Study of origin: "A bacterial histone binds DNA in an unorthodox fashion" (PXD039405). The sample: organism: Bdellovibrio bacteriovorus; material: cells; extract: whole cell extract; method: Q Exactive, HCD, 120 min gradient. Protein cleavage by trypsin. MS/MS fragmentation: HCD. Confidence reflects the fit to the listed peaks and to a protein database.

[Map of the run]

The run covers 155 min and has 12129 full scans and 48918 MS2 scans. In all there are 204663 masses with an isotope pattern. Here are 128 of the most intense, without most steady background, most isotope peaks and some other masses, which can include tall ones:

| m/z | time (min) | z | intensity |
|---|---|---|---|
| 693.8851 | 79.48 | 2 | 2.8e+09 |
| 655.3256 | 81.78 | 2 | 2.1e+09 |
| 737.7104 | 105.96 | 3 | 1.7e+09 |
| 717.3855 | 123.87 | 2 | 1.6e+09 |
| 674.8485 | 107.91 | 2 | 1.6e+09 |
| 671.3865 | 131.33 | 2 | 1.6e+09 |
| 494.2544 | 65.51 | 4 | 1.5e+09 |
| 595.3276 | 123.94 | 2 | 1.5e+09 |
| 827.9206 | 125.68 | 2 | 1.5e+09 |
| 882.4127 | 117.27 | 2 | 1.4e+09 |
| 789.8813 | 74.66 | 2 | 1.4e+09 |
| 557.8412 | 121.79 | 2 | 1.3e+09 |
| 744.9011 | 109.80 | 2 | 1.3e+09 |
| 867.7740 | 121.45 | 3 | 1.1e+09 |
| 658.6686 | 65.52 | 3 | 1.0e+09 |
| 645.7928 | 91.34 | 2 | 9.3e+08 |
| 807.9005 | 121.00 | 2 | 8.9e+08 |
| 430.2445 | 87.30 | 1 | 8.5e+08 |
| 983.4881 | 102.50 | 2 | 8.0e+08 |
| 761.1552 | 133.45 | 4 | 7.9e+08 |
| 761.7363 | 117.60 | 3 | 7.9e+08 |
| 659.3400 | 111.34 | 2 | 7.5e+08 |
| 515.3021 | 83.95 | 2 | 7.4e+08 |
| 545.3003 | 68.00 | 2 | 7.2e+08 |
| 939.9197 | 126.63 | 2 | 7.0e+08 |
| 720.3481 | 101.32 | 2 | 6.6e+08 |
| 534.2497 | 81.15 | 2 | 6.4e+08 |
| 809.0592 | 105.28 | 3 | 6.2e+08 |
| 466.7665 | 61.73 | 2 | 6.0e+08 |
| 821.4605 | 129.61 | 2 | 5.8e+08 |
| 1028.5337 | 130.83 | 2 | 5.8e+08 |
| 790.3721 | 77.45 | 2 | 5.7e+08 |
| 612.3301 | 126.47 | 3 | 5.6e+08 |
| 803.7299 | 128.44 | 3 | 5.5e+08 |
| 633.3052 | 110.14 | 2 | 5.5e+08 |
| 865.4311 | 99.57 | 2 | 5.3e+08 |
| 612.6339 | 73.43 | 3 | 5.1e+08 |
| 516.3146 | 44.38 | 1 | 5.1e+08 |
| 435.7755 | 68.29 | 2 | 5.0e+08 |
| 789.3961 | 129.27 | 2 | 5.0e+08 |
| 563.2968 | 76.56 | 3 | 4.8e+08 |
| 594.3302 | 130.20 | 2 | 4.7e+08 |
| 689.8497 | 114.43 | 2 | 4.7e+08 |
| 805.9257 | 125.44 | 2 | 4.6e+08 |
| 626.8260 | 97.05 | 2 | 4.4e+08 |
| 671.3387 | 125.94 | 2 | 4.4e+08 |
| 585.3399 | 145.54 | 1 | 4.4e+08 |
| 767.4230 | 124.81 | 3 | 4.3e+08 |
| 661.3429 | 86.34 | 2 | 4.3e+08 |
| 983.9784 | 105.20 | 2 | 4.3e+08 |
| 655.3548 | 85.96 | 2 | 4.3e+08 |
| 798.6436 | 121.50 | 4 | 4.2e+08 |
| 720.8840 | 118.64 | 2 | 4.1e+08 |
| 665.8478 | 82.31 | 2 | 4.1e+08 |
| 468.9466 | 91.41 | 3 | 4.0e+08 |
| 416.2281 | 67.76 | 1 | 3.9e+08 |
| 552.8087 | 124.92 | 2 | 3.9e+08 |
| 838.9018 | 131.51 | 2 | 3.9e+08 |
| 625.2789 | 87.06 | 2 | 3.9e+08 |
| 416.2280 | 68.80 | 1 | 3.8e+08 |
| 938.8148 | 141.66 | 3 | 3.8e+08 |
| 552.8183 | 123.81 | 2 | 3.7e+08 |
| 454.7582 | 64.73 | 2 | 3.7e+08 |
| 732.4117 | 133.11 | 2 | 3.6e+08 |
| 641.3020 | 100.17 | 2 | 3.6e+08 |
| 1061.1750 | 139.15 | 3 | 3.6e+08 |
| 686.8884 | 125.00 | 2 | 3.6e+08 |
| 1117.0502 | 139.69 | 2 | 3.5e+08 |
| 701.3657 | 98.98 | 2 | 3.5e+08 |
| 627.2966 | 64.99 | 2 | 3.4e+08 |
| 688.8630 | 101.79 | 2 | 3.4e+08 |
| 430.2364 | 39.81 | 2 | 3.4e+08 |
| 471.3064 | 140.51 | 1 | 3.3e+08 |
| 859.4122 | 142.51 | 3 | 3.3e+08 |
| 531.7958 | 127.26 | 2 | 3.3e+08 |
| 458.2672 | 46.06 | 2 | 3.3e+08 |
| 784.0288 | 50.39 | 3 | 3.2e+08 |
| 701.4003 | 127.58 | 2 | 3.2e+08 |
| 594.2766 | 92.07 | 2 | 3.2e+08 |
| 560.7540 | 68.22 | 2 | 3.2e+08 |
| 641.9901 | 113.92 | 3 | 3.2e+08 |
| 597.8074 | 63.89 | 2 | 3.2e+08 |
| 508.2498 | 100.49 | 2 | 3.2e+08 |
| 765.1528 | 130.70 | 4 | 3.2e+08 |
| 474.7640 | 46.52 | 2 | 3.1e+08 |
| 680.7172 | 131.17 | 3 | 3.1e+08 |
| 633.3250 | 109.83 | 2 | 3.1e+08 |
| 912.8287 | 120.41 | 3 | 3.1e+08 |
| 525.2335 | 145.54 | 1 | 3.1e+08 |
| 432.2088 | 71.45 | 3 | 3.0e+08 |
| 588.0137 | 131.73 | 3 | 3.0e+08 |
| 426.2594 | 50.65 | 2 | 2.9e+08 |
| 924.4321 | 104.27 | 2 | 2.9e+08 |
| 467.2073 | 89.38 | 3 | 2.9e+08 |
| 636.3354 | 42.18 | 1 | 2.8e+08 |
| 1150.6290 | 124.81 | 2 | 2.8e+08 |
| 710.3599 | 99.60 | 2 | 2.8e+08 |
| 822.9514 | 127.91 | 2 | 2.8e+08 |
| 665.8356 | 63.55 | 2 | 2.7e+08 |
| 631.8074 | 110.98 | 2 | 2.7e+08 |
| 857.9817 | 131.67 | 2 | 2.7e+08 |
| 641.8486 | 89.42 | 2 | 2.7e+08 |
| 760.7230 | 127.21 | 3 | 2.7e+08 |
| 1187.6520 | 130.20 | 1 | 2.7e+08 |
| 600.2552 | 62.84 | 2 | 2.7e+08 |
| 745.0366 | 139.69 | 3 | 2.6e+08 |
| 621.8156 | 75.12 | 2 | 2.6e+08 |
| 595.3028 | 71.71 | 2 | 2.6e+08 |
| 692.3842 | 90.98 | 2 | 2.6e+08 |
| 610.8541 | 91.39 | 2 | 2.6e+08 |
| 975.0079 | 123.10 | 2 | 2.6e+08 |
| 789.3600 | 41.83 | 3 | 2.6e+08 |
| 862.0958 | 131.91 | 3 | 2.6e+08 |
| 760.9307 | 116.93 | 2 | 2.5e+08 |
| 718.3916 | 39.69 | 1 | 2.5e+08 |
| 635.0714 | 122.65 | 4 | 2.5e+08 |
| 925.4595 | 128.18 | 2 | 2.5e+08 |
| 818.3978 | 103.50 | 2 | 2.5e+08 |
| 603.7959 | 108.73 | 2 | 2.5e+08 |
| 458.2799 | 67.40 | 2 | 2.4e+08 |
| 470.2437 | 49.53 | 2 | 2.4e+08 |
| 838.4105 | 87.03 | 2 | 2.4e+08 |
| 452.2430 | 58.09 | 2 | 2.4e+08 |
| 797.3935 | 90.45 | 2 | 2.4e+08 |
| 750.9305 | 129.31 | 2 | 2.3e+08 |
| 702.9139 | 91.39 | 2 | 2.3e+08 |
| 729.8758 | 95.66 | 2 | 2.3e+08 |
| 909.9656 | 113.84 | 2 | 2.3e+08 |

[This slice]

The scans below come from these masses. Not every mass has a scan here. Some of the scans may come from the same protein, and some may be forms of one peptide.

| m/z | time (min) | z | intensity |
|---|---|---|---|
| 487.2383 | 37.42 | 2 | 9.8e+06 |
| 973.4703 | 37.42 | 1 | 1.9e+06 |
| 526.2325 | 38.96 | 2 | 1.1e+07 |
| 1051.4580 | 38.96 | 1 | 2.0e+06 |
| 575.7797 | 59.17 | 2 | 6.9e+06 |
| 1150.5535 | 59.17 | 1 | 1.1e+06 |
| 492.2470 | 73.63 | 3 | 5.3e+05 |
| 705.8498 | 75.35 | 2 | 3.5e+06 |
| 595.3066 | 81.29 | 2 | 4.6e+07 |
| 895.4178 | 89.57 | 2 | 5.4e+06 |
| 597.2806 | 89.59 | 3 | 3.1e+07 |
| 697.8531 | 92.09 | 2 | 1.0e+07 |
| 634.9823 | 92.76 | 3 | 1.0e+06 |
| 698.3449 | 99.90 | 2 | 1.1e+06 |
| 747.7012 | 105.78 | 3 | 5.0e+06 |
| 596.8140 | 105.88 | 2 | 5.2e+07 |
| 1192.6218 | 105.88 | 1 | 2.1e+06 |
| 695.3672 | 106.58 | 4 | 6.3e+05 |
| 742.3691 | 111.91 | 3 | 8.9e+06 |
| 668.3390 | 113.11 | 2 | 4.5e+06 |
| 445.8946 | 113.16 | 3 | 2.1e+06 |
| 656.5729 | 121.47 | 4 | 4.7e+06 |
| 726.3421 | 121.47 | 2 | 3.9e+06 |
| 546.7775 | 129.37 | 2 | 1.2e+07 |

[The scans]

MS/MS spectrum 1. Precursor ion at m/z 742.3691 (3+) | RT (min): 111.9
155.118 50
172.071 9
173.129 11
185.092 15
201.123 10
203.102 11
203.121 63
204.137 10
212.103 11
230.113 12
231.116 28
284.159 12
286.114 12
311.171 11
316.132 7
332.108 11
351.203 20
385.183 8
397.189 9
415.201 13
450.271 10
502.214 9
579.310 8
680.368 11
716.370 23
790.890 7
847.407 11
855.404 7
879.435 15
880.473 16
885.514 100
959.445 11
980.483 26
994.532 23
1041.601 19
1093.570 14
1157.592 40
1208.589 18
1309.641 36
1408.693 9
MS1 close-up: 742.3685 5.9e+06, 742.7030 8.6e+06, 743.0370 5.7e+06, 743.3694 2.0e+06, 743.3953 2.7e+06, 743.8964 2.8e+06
Peptide call: VMTTVNGNVTDITYHEVFGK - very strong
Annotated peaks: 204.137 is y2; 351.203 is y3; 450.271 is y4; 579.310 is y5; 716.370 is y6; 879.435 is y7; 980.483 is y8; 1093.570 is y9; 1208.589 is y10; 1309.641 is y11; 1408.693 is y12; 847.407 is y15 2+; 231.116 is b2; 415.201 is b4-H2O; 203.121 is a2; 172.071 is internal NG; 173.129 is internal TV-CO; 185.092 is internal TT-H2O; 201.123 is internal TV; 203.102 is internal TT; 286.114 is internal NGN; 385.183 is internal VNGN

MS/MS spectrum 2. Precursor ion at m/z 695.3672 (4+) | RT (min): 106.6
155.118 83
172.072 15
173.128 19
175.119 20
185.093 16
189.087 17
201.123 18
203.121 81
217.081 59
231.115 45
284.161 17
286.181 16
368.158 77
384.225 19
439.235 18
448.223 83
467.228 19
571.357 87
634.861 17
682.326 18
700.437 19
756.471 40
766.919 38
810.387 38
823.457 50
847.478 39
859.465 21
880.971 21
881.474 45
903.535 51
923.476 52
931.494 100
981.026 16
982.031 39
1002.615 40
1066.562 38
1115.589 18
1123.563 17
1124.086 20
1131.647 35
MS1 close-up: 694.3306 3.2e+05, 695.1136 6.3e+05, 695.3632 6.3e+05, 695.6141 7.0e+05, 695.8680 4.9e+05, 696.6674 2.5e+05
Peptide call: VMTTVNGNVTDITYHEVFGKPVSIR selected as M+1 - moderate / VMTTVN[Deamidated]GNVTDITYHEVFGKPVSIR - very weak
Annotated peaks for the leading candidate: 175.119 is y1; 571.357 is y5; 286.181 is y5 2+; 756.471 is y7; 903.535 is y8; 1002.615 is y9; 1131.647 is y10; 634.861 is y11 2+; 766.919 is y13 2+; 823.457 is y14 2+; 880.971 is y15 2+; 931.494 is y16 2+; 981.026 is y17 2+; 1066.562 is y19 2+; 231.115 is b2; 203.121 is a2; 172.072 is internal NG; 173.128 is internal TV-CO; 189.087 is internal TD-CO; 201.123 is internal TV; 217.081 is internal TD; 284.161 is internal PVS; 881.474 is y15 2+ iso1

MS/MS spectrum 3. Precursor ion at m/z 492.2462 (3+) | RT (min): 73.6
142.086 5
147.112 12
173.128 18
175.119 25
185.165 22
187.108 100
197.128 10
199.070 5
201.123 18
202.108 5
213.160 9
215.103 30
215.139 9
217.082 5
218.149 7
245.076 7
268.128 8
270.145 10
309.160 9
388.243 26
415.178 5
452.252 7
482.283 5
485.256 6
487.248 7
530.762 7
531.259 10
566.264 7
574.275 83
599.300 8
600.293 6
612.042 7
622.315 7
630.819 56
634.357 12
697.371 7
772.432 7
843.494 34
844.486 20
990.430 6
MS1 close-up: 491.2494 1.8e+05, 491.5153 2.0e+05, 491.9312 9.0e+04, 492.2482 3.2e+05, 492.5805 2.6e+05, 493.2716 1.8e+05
Peptide call: DVISSLQDNN[Deamidated]GRR - strong / DVISSLQDN[Deamidated]NGRR - very weak
Annotated peaks for the leading candidate: 175.119 is y1; 388.243 is y3; 309.160 is y5 2+; 487.248 is y8 2+; 530.762 is y9 2+; 574.275 is y10 2+; 630.819 is y11 2+; 215.103 is b2; 485.256 is y4-H2O; 187.108 is a2; 173.128 is internal IS-CO; 185.165 is internal VI-CO; 201.123 is internal IS; 213.160 is internal VI

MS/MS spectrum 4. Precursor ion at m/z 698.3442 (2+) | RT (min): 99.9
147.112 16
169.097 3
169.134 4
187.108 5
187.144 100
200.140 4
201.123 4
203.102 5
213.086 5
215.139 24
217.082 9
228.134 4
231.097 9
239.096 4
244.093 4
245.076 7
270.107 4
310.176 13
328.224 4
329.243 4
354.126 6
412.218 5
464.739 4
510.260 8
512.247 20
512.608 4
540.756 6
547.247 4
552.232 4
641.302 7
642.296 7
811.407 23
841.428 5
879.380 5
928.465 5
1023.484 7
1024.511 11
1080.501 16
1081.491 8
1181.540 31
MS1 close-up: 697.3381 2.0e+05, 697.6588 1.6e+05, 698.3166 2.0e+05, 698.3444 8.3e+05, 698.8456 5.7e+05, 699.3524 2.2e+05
Peptide call: TITGPN[Deamidated]GLMAEYK - very strong
Annotated peaks: 147.112 is y1; 310.176 is y2; 510.260 is y4; 641.302 is y5; 811.407 is y7; 1023.484 is y9; 512.247 is y9 2+; 1080.501 is y10; 540.756 is y10 2+; 1181.540 is y11; 215.139 is b2; 187.144 is a2; 213.086 is internal PN[Deamidated]; 270.107 is internal GPN[Deamidated]

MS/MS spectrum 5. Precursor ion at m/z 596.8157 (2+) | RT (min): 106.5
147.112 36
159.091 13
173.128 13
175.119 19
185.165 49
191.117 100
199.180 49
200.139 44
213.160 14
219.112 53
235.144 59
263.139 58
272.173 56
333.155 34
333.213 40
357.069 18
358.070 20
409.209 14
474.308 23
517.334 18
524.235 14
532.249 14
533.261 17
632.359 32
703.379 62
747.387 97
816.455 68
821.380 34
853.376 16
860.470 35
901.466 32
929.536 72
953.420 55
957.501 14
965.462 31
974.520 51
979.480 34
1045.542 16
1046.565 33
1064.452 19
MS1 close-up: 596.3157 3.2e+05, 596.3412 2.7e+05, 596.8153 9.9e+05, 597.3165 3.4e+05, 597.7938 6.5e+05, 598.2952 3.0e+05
Peptide call: FANLDDLASVK - very strong
Annotated peaks: 147.112 is y1; 333.213 is y3; 517.334 is y5; 632.359 is y6; 747.387 is y7; 860.470 is y8; 974.520 is y9; 1045.542 is y10; 219.112 is b2; 333.155 is b3; 191.117 is a2

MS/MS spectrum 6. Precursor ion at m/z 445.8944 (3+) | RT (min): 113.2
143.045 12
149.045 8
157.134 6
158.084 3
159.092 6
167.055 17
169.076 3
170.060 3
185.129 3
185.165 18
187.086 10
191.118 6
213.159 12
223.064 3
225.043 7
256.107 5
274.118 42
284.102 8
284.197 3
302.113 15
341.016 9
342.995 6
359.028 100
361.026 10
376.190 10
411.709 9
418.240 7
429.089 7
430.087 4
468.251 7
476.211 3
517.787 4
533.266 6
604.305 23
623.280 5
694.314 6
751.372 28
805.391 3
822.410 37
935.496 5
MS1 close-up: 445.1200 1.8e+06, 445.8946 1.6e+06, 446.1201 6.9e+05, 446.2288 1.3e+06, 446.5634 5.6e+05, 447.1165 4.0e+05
Peptide call: DWVLAFADRDK - very strong
Annotated peaks: 418.240 is y3; 533.266 is y4; 604.305 is y5; 751.372 is y6; 376.190 is y6 2+; 822.410 is y7; 411.709 is y7 2+; 935.496 is y8; 468.251 is y8 2+; 517.787 is y9 2+; 302.113 is b2; 805.391 is y7-NH3; 284.102 is b2-H2O; 274.118 is a2; 157.134 is internal LA-CO; 185.129 is internal LA; 185.165 is internal VL-CO; 213.159 is internal VL; 284.197 is internal VLA; 159.092 is immonium W

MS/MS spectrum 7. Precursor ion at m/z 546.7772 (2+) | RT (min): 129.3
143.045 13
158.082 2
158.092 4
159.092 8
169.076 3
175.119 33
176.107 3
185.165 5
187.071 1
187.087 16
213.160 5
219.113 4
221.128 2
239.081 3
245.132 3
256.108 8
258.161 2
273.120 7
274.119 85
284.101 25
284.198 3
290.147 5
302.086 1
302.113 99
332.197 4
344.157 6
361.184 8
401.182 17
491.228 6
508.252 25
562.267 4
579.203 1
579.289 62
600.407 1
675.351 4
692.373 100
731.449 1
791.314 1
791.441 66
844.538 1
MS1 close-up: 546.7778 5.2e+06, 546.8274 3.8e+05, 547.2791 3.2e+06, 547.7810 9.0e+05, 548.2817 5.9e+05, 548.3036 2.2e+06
Relative to scan 6, this peptide measures about 243.12 Da lighter. Recurring here: that scan's b2. Moved by the same mass: scan 6's y3 to 175.119 (y1 here), y4 to 290.147 (y2 here), y5 to 361.184 (y3 here), y6 to 508.252 (y4 here), y7 to 579.289 (y5 here).
Peptide call: DWVLAFADR - very strong
Annotated peaks: 175.119 is y1; 290.147 is y2; 361.184 is y3; 508.252 is y4; 579.289 is y5; 692.373 is y6; 791.441 is y7; 302.113 is b2; 401.182 is b3; 158.092 is y1-NH3; 273.120 is y2-NH3; 344.157 is y3-NH3; 491.228 is y4-NH3; 562.267 is y5-NH3; 675.351 is y6-NH3; 284.101 is b2-H2O; 274.119 is a2; 185.165 is internal VL-CO; 187.071 is internal AD; 213.160 is internal VL; 219.113 is internal AF; 284.198 is internal VLA; 332.197 is internal LAF; 159.092 is immonium W

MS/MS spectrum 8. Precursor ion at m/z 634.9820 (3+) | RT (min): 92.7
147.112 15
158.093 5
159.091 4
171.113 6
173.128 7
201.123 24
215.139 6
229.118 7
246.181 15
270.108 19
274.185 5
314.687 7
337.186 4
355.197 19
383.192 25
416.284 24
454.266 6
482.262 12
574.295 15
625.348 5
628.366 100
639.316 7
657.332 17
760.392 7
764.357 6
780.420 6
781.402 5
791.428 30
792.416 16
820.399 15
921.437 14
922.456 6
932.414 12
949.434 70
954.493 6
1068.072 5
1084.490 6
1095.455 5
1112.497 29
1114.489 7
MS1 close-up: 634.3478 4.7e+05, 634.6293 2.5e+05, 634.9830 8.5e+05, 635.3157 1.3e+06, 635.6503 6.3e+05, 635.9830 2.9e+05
Peptide call: NADRISYEYYPDGLVK - very strong
Annotated peaks: 147.112 is y1; 246.181 is y2; 416.284 is y4; 628.366 is y6; 314.687 is y6 2+; 791.428 is y7; 954.493 is y8; 657.332 is b6; 820.399 is b7; 949.434 is b8; 1112.497 is b9; 639.316 is b6-H2O; 932.414 is b8-NH3; 158.093 is a2; 921.437 is a8; 171.113 is internal GL; 173.128 is internal IS-CO; 201.123 is internal IS; 270.108 is internal PDG; 383.192 is internal PDGL; 482.262 is internal PDGLV

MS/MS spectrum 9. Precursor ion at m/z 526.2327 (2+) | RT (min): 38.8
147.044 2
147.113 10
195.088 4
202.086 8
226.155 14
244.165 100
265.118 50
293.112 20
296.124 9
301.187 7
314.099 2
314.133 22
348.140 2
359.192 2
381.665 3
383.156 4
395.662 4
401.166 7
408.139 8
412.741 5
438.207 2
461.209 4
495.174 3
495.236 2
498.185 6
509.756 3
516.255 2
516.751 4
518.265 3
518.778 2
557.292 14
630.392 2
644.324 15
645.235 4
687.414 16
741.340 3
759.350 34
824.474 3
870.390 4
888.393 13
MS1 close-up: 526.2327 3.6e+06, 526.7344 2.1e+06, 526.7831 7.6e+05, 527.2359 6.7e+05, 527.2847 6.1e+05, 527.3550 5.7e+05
Peptide call: YEDSPTDPK - very strong
Annotated peaks: 147.113 is y1; 244.165 is y2; 359.192 is y3; 557.292 is y5; 644.324 is y6; 759.350 is y7; 888.393 is y8; 293.112 is b2; 408.139 is b3; 495.174 is b4; 226.155 is y2-H2O; 741.340 is y7-H2O; 870.390 is y8-H2O; 265.118 is a2; 296.124 is internal PTD-H2O; 314.133 is internal PTD; 401.166 is internal DSPT

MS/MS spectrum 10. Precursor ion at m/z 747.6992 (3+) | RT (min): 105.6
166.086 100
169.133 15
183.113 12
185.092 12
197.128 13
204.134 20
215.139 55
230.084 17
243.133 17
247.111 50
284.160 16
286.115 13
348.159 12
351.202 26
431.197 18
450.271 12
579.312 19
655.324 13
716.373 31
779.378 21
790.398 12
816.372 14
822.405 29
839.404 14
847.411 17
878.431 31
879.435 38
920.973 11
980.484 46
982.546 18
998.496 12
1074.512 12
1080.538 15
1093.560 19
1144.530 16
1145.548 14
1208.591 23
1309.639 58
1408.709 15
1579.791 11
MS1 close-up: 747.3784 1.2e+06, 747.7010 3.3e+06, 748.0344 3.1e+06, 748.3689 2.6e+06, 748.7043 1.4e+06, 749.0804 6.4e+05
Compared with scan 1, the neutral mass is about 15.99 Da heavier. Shared peaks include scan 1's y6, y7, y8, y9, y10, y11, y12 and y15 2+. Moved by the same mass: that scan's b2 to 247.111.
Peptide call: VM[Oxidation]TTVNGNVTDITYHEVFGK - very strong
Annotated peaks: 204.134 is y2; 351.202 is y3; 450.271 is y4; 579.312 is y5; 716.373 is y6; 879.435 is y7; 980.484 is y8; 1093.560 is y9; 1208.591 is y10; 1309.639 is y11; 655.324 is y11 2+; 1408.709 is y12; 790.398 is y14 2+; 847.411 is y15 2+; 247.111 is b2; 348.159 is b3; 183.113 is b2-CH4SO; 284.160 is b3-CH4SO; 431.197 is b4-H2O; 197.128 is internal IT-H2O; 215.139 is internal IT; 286.115 is internal NGN

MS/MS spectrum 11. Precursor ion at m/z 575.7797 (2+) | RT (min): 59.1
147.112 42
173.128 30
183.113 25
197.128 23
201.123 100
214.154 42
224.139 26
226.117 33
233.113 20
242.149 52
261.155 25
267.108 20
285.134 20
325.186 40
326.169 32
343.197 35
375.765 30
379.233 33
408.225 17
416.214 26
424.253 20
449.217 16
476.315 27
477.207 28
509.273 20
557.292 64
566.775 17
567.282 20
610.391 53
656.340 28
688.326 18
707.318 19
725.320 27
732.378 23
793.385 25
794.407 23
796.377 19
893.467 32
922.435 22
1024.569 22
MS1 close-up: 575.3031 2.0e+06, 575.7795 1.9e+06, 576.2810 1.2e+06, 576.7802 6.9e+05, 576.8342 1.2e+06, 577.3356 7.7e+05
Peptide call: EVEHFTFNK - very strong
Annotated peaks: 147.112 is y1; 261.155 is y2; 408.225 is y3; 509.273 is y4; 656.340 is y5; 793.385 is y6; 922.435 is y7; 477.207 is b4-H2O; 725.320 is b6-H2O; 201.123 is a2; 566.775 is p-H2O 2+; 567.282 is p-H2O 2+ iso1

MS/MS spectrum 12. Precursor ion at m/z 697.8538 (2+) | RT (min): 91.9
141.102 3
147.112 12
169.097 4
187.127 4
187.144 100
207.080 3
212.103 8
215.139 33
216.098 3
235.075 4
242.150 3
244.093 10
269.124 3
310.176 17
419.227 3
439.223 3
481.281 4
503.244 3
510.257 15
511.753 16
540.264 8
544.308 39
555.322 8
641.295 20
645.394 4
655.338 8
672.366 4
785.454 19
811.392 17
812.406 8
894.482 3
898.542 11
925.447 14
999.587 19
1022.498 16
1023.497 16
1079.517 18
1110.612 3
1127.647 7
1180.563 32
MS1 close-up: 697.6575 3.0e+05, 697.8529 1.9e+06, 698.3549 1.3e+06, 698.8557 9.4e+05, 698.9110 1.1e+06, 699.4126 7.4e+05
Compared with scan 4, this peptide measures about 0.98 Da lighter. Recurring here: that scan's b2, y1, y2, y4, y5 and y7. Shifted by that mass, divided by the ion's charge: that scan's y9 to 1022.498, y9 2+ to 511.753, y10 to 1079.517, y10 2+ to 540.264, y11 to 1180.563.
Peptide call: TITGPNGLMAEYK - very strong
Annotated peaks: 147.112 is y1; 310.176 is y2; 439.223 is y3; 510.257 is y4; 641.295 is y5; 811.392 is y7; 925.447 is y8; 1022.498 is y9; 511.753 is y9 2+; 1079.517 is y10; 540.264 is y10 2+; 1180.563 is y11; 215.139 is b2; 503.244 is y9-NH3 2+; 187.144 is a2; 212.103 is internal PN; 269.124 is internal GPN; 1023.497 is y9 iso1

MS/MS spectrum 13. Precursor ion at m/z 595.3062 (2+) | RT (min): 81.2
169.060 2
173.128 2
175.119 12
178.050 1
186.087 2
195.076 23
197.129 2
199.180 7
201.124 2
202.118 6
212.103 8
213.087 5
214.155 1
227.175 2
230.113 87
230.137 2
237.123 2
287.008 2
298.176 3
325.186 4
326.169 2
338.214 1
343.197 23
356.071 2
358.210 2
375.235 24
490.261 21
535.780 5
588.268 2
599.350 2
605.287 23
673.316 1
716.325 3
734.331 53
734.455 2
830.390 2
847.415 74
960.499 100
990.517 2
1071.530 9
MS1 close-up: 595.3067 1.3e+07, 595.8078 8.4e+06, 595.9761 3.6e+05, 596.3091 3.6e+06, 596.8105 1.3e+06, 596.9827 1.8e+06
Peptide call: TQLLEDDSLR - very strong
Annotated peaks: 175.119 is y1; 375.235 is y3; 490.261 is y4; 605.287 is y5; 734.331 is y6; 847.415 is y7; 960.499 is y8; 230.113 is b2; 343.197 is b3; 358.210 is y3-NH3; 716.325 is y6-H2O; 830.390 is y7-NH3; 1071.530 is y9-NH3; 535.780 is y9-H2O 2+; 212.103 is b2-H2O; 213.087 is b2-NH3; 325.186 is b3-H2O; 326.169 is b3-NH3; 202.118 is a2; 173.128 is internal SL-CO; 199.180 is internal LL-CO; 201.124 is internal SL; 227.175 is internal LL

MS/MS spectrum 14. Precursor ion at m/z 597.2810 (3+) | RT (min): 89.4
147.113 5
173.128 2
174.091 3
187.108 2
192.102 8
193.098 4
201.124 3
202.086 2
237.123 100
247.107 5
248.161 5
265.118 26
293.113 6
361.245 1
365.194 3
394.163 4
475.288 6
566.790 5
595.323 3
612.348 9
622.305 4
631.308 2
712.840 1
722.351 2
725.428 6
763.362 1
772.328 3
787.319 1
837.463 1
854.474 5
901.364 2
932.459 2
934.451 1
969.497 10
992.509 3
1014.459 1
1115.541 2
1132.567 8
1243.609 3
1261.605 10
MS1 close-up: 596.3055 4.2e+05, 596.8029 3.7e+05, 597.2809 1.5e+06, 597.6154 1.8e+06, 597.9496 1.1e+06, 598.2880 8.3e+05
Peptide call: TYTYEYDELHNLTK - very strong
Annotated peaks: 147.113 is y1; 248.161 is y2; 361.245 is y3; 475.288 is y4; 612.348 is y5; 725.428 is y6; 854.474 is y7; 969.497 is y8; 1132.567 is y9; 566.790 is y9 2+; 1261.605 is y10; 631.308 is y10 2+; 712.840 is y11 2+; 763.362 is y12 2+; 265.118 is b2; 595.323 is y5-NH3; 1115.541 is y9-NH3; 622.305 is y10-H2O 2+; 247.107 is b2-H2O; 237.123 is a2; 293.113 is internal YE; 365.194 is internal LHN; 394.163 is internal TYE

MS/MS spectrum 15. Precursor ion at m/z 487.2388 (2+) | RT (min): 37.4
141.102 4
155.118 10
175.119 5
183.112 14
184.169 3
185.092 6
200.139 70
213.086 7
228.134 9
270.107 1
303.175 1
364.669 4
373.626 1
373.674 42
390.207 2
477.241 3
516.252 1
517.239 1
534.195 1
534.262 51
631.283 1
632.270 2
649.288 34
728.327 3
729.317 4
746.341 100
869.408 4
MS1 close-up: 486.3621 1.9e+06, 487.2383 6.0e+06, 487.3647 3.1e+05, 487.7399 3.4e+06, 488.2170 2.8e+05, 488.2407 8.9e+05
Peptide call: NLPDGSSQR - very strong
Annotated peaks: 175.119 is y1; 303.175 is y2; 390.207 is y3; 477.241 is y4; 534.262 is y5; 649.288 is y6; 746.341 is y7; 373.674 is y7 2+; 228.134 is b2; 516.252 is y5-H2O; 517.239 is y5-NH3; 631.283 is y6-H2O; 728.327 is y7-H2O; 729.317 is y7-NH3; 364.669 is y7-H2O 2+; 200.139 is a2; 185.092 is internal PD-CO; 213.086 is internal PD; 270.107 is internal PDG

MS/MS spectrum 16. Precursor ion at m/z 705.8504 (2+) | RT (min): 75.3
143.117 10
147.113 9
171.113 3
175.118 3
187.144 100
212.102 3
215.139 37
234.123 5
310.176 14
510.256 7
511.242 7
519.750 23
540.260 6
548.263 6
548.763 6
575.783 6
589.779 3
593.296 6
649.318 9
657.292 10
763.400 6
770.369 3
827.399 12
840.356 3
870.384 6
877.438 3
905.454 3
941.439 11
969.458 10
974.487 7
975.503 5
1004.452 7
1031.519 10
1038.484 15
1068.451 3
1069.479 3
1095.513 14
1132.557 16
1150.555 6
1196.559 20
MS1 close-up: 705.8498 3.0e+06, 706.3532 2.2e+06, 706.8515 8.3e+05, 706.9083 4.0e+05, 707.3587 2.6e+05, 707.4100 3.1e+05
Against scan 12, this peptide measures about 15.99 Da heavier. Recurring here: scan 12's b2, y1, y2 and y4. Shifted by that mass, divided by the ion's charge: scan 12's y5 to 657.292, y7 to 827.399, y8 to 941.439, y9 to 1038.484, y9 2+ to 519.750.
Peptide call: TITGPNGLM[Oxidation]AEYK - very strong
Annotated peaks: 147.113 is y1; 310.176 is y2; 510.256 is y4; 657.292 is y5; 770.369 is y6; 827.399 is y7; 941.439 is y8; 1038.484 is y9; 519.750 is y9 2+; 1095.513 is y10; 548.263 is y10 2+; 1196.559 is y11; 215.139 is b2; 593.296 is y5-CH4SO; 763.400 is y7-CH4SO; 877.438 is y8-CH4SO; 974.487 is y9-CH4SO; 511.242 is y9-NH3 2+; 1031.519 is y10-CH4SO; 1132.557 is y11-CH4SO; 589.779 is y11-H2O 2+; 187.144 is a2; 143.117 is internal GL-CO; 171.113 is internal GL; 212.102 is internal PN; 548.763 is y10 2+ iso1

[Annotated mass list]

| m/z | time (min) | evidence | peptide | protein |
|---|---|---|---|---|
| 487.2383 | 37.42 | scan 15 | NLPDGSSQR | Similar to cell wall-associated protein wapA (Q6MRH5) |
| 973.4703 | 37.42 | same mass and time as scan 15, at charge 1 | NLPDGSSQR | Similar to cell wall-associated protein wapA (Q6MRH5) |
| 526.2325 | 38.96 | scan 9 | YEDSPTDPK | Similar to cell wall-associated protein wapA (Q6MRH5) |
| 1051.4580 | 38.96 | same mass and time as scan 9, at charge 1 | YEDSPTDPK | Similar to cell wall-associated protein wapA (Q6MRH5) |
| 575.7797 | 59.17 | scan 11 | EVEHFTFNK | Similar to cell wall-associated protein wapA (Q6MRH5) |
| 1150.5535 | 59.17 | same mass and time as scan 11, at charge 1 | EVEHFTFNK | Similar to cell wall-associated protein wapA (Q6MRH5) |
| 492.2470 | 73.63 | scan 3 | DVISSLQDNN[Deamidated]GRR (site uncertain) | Similar to cell wall-associated protein wapA (Q6MRH5) |
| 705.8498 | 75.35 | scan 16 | TITGPNGLM[Oxidation]AEYK | Similar to cell wall-associated protein wapA (Q6MRH5) |
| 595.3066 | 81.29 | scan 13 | TQLLEDDSLR | Similar to cell wall-associated protein wapA (Q6MRH5) |
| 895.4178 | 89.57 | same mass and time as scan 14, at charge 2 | TYTYEYDELHNLTK | Similar to cell wall-associated protein wapA (Q6MRH5) |
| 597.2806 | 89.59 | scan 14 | TYTYEYDELHNLTK | Similar to cell wall-associated protein wapA (Q6MRH5) |
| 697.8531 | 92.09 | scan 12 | TITGPNGLMAEYK | Similar to cell wall-associated protein wapA (Q6MRH5) |
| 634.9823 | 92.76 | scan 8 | NADRISYEYYPDGLVK | Similar to cell wall-associated protein wapA (Q6MRH5) |
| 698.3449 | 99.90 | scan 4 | TITGPN[Deamidated]GLMAEYK | Similar to cell wall-associated protein wapA (Q6MRH5) |
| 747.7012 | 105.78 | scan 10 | VM[Oxidation]TTVNGNVTDITYHEVFGK | Similar to cell wall-associated protein wapA (Q6MRH5) |
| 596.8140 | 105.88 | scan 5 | FANLDDLASVK | Similar to cell wall-associated protein wapA (Q6MRH5) |
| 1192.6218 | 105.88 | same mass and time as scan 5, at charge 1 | FANLDDLASVK | Similar to cell wall-associated protein wapA (Q6MRH5) |
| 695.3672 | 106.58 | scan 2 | VMTTVNGNVTDITYHEVFGKPVSIR selected as M+1 (uncertain) | Similar to cell wall-associated protein wapA (Q6MRH5) |
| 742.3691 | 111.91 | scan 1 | VMTTVNGNVTDITYHEVFGK | Similar to cell wall-associated protein wapA (Q6MRH5) |
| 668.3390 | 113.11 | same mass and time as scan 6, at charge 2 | DWVLAFADRDK | Similar to cell wall-associated protein wapA (Q6MRH5) |
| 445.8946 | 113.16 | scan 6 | DWVLAFADRDK | Similar to cell wall-associated protein wapA (Q6MRH5) |
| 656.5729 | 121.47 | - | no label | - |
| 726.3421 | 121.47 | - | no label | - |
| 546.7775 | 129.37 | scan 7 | DWVLAFADR | Similar to cell wall-associated protein wapA (Q6MRH5) |

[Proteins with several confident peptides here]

- Scans 1, 2, 3, 4, 5, 6, 7, 8, 9, 10, 11, 12, 13, 14, 15 and 16: 13 peptides of Similar to cell wall-associated protein wapA (Bd0109, Q6MRH5). These scans cover residues 131-140, 165-173, 179-187, 212-224, 237-260, 266-279, 297-307, 314-322, 360-384 and 386-401 of its 550 residues.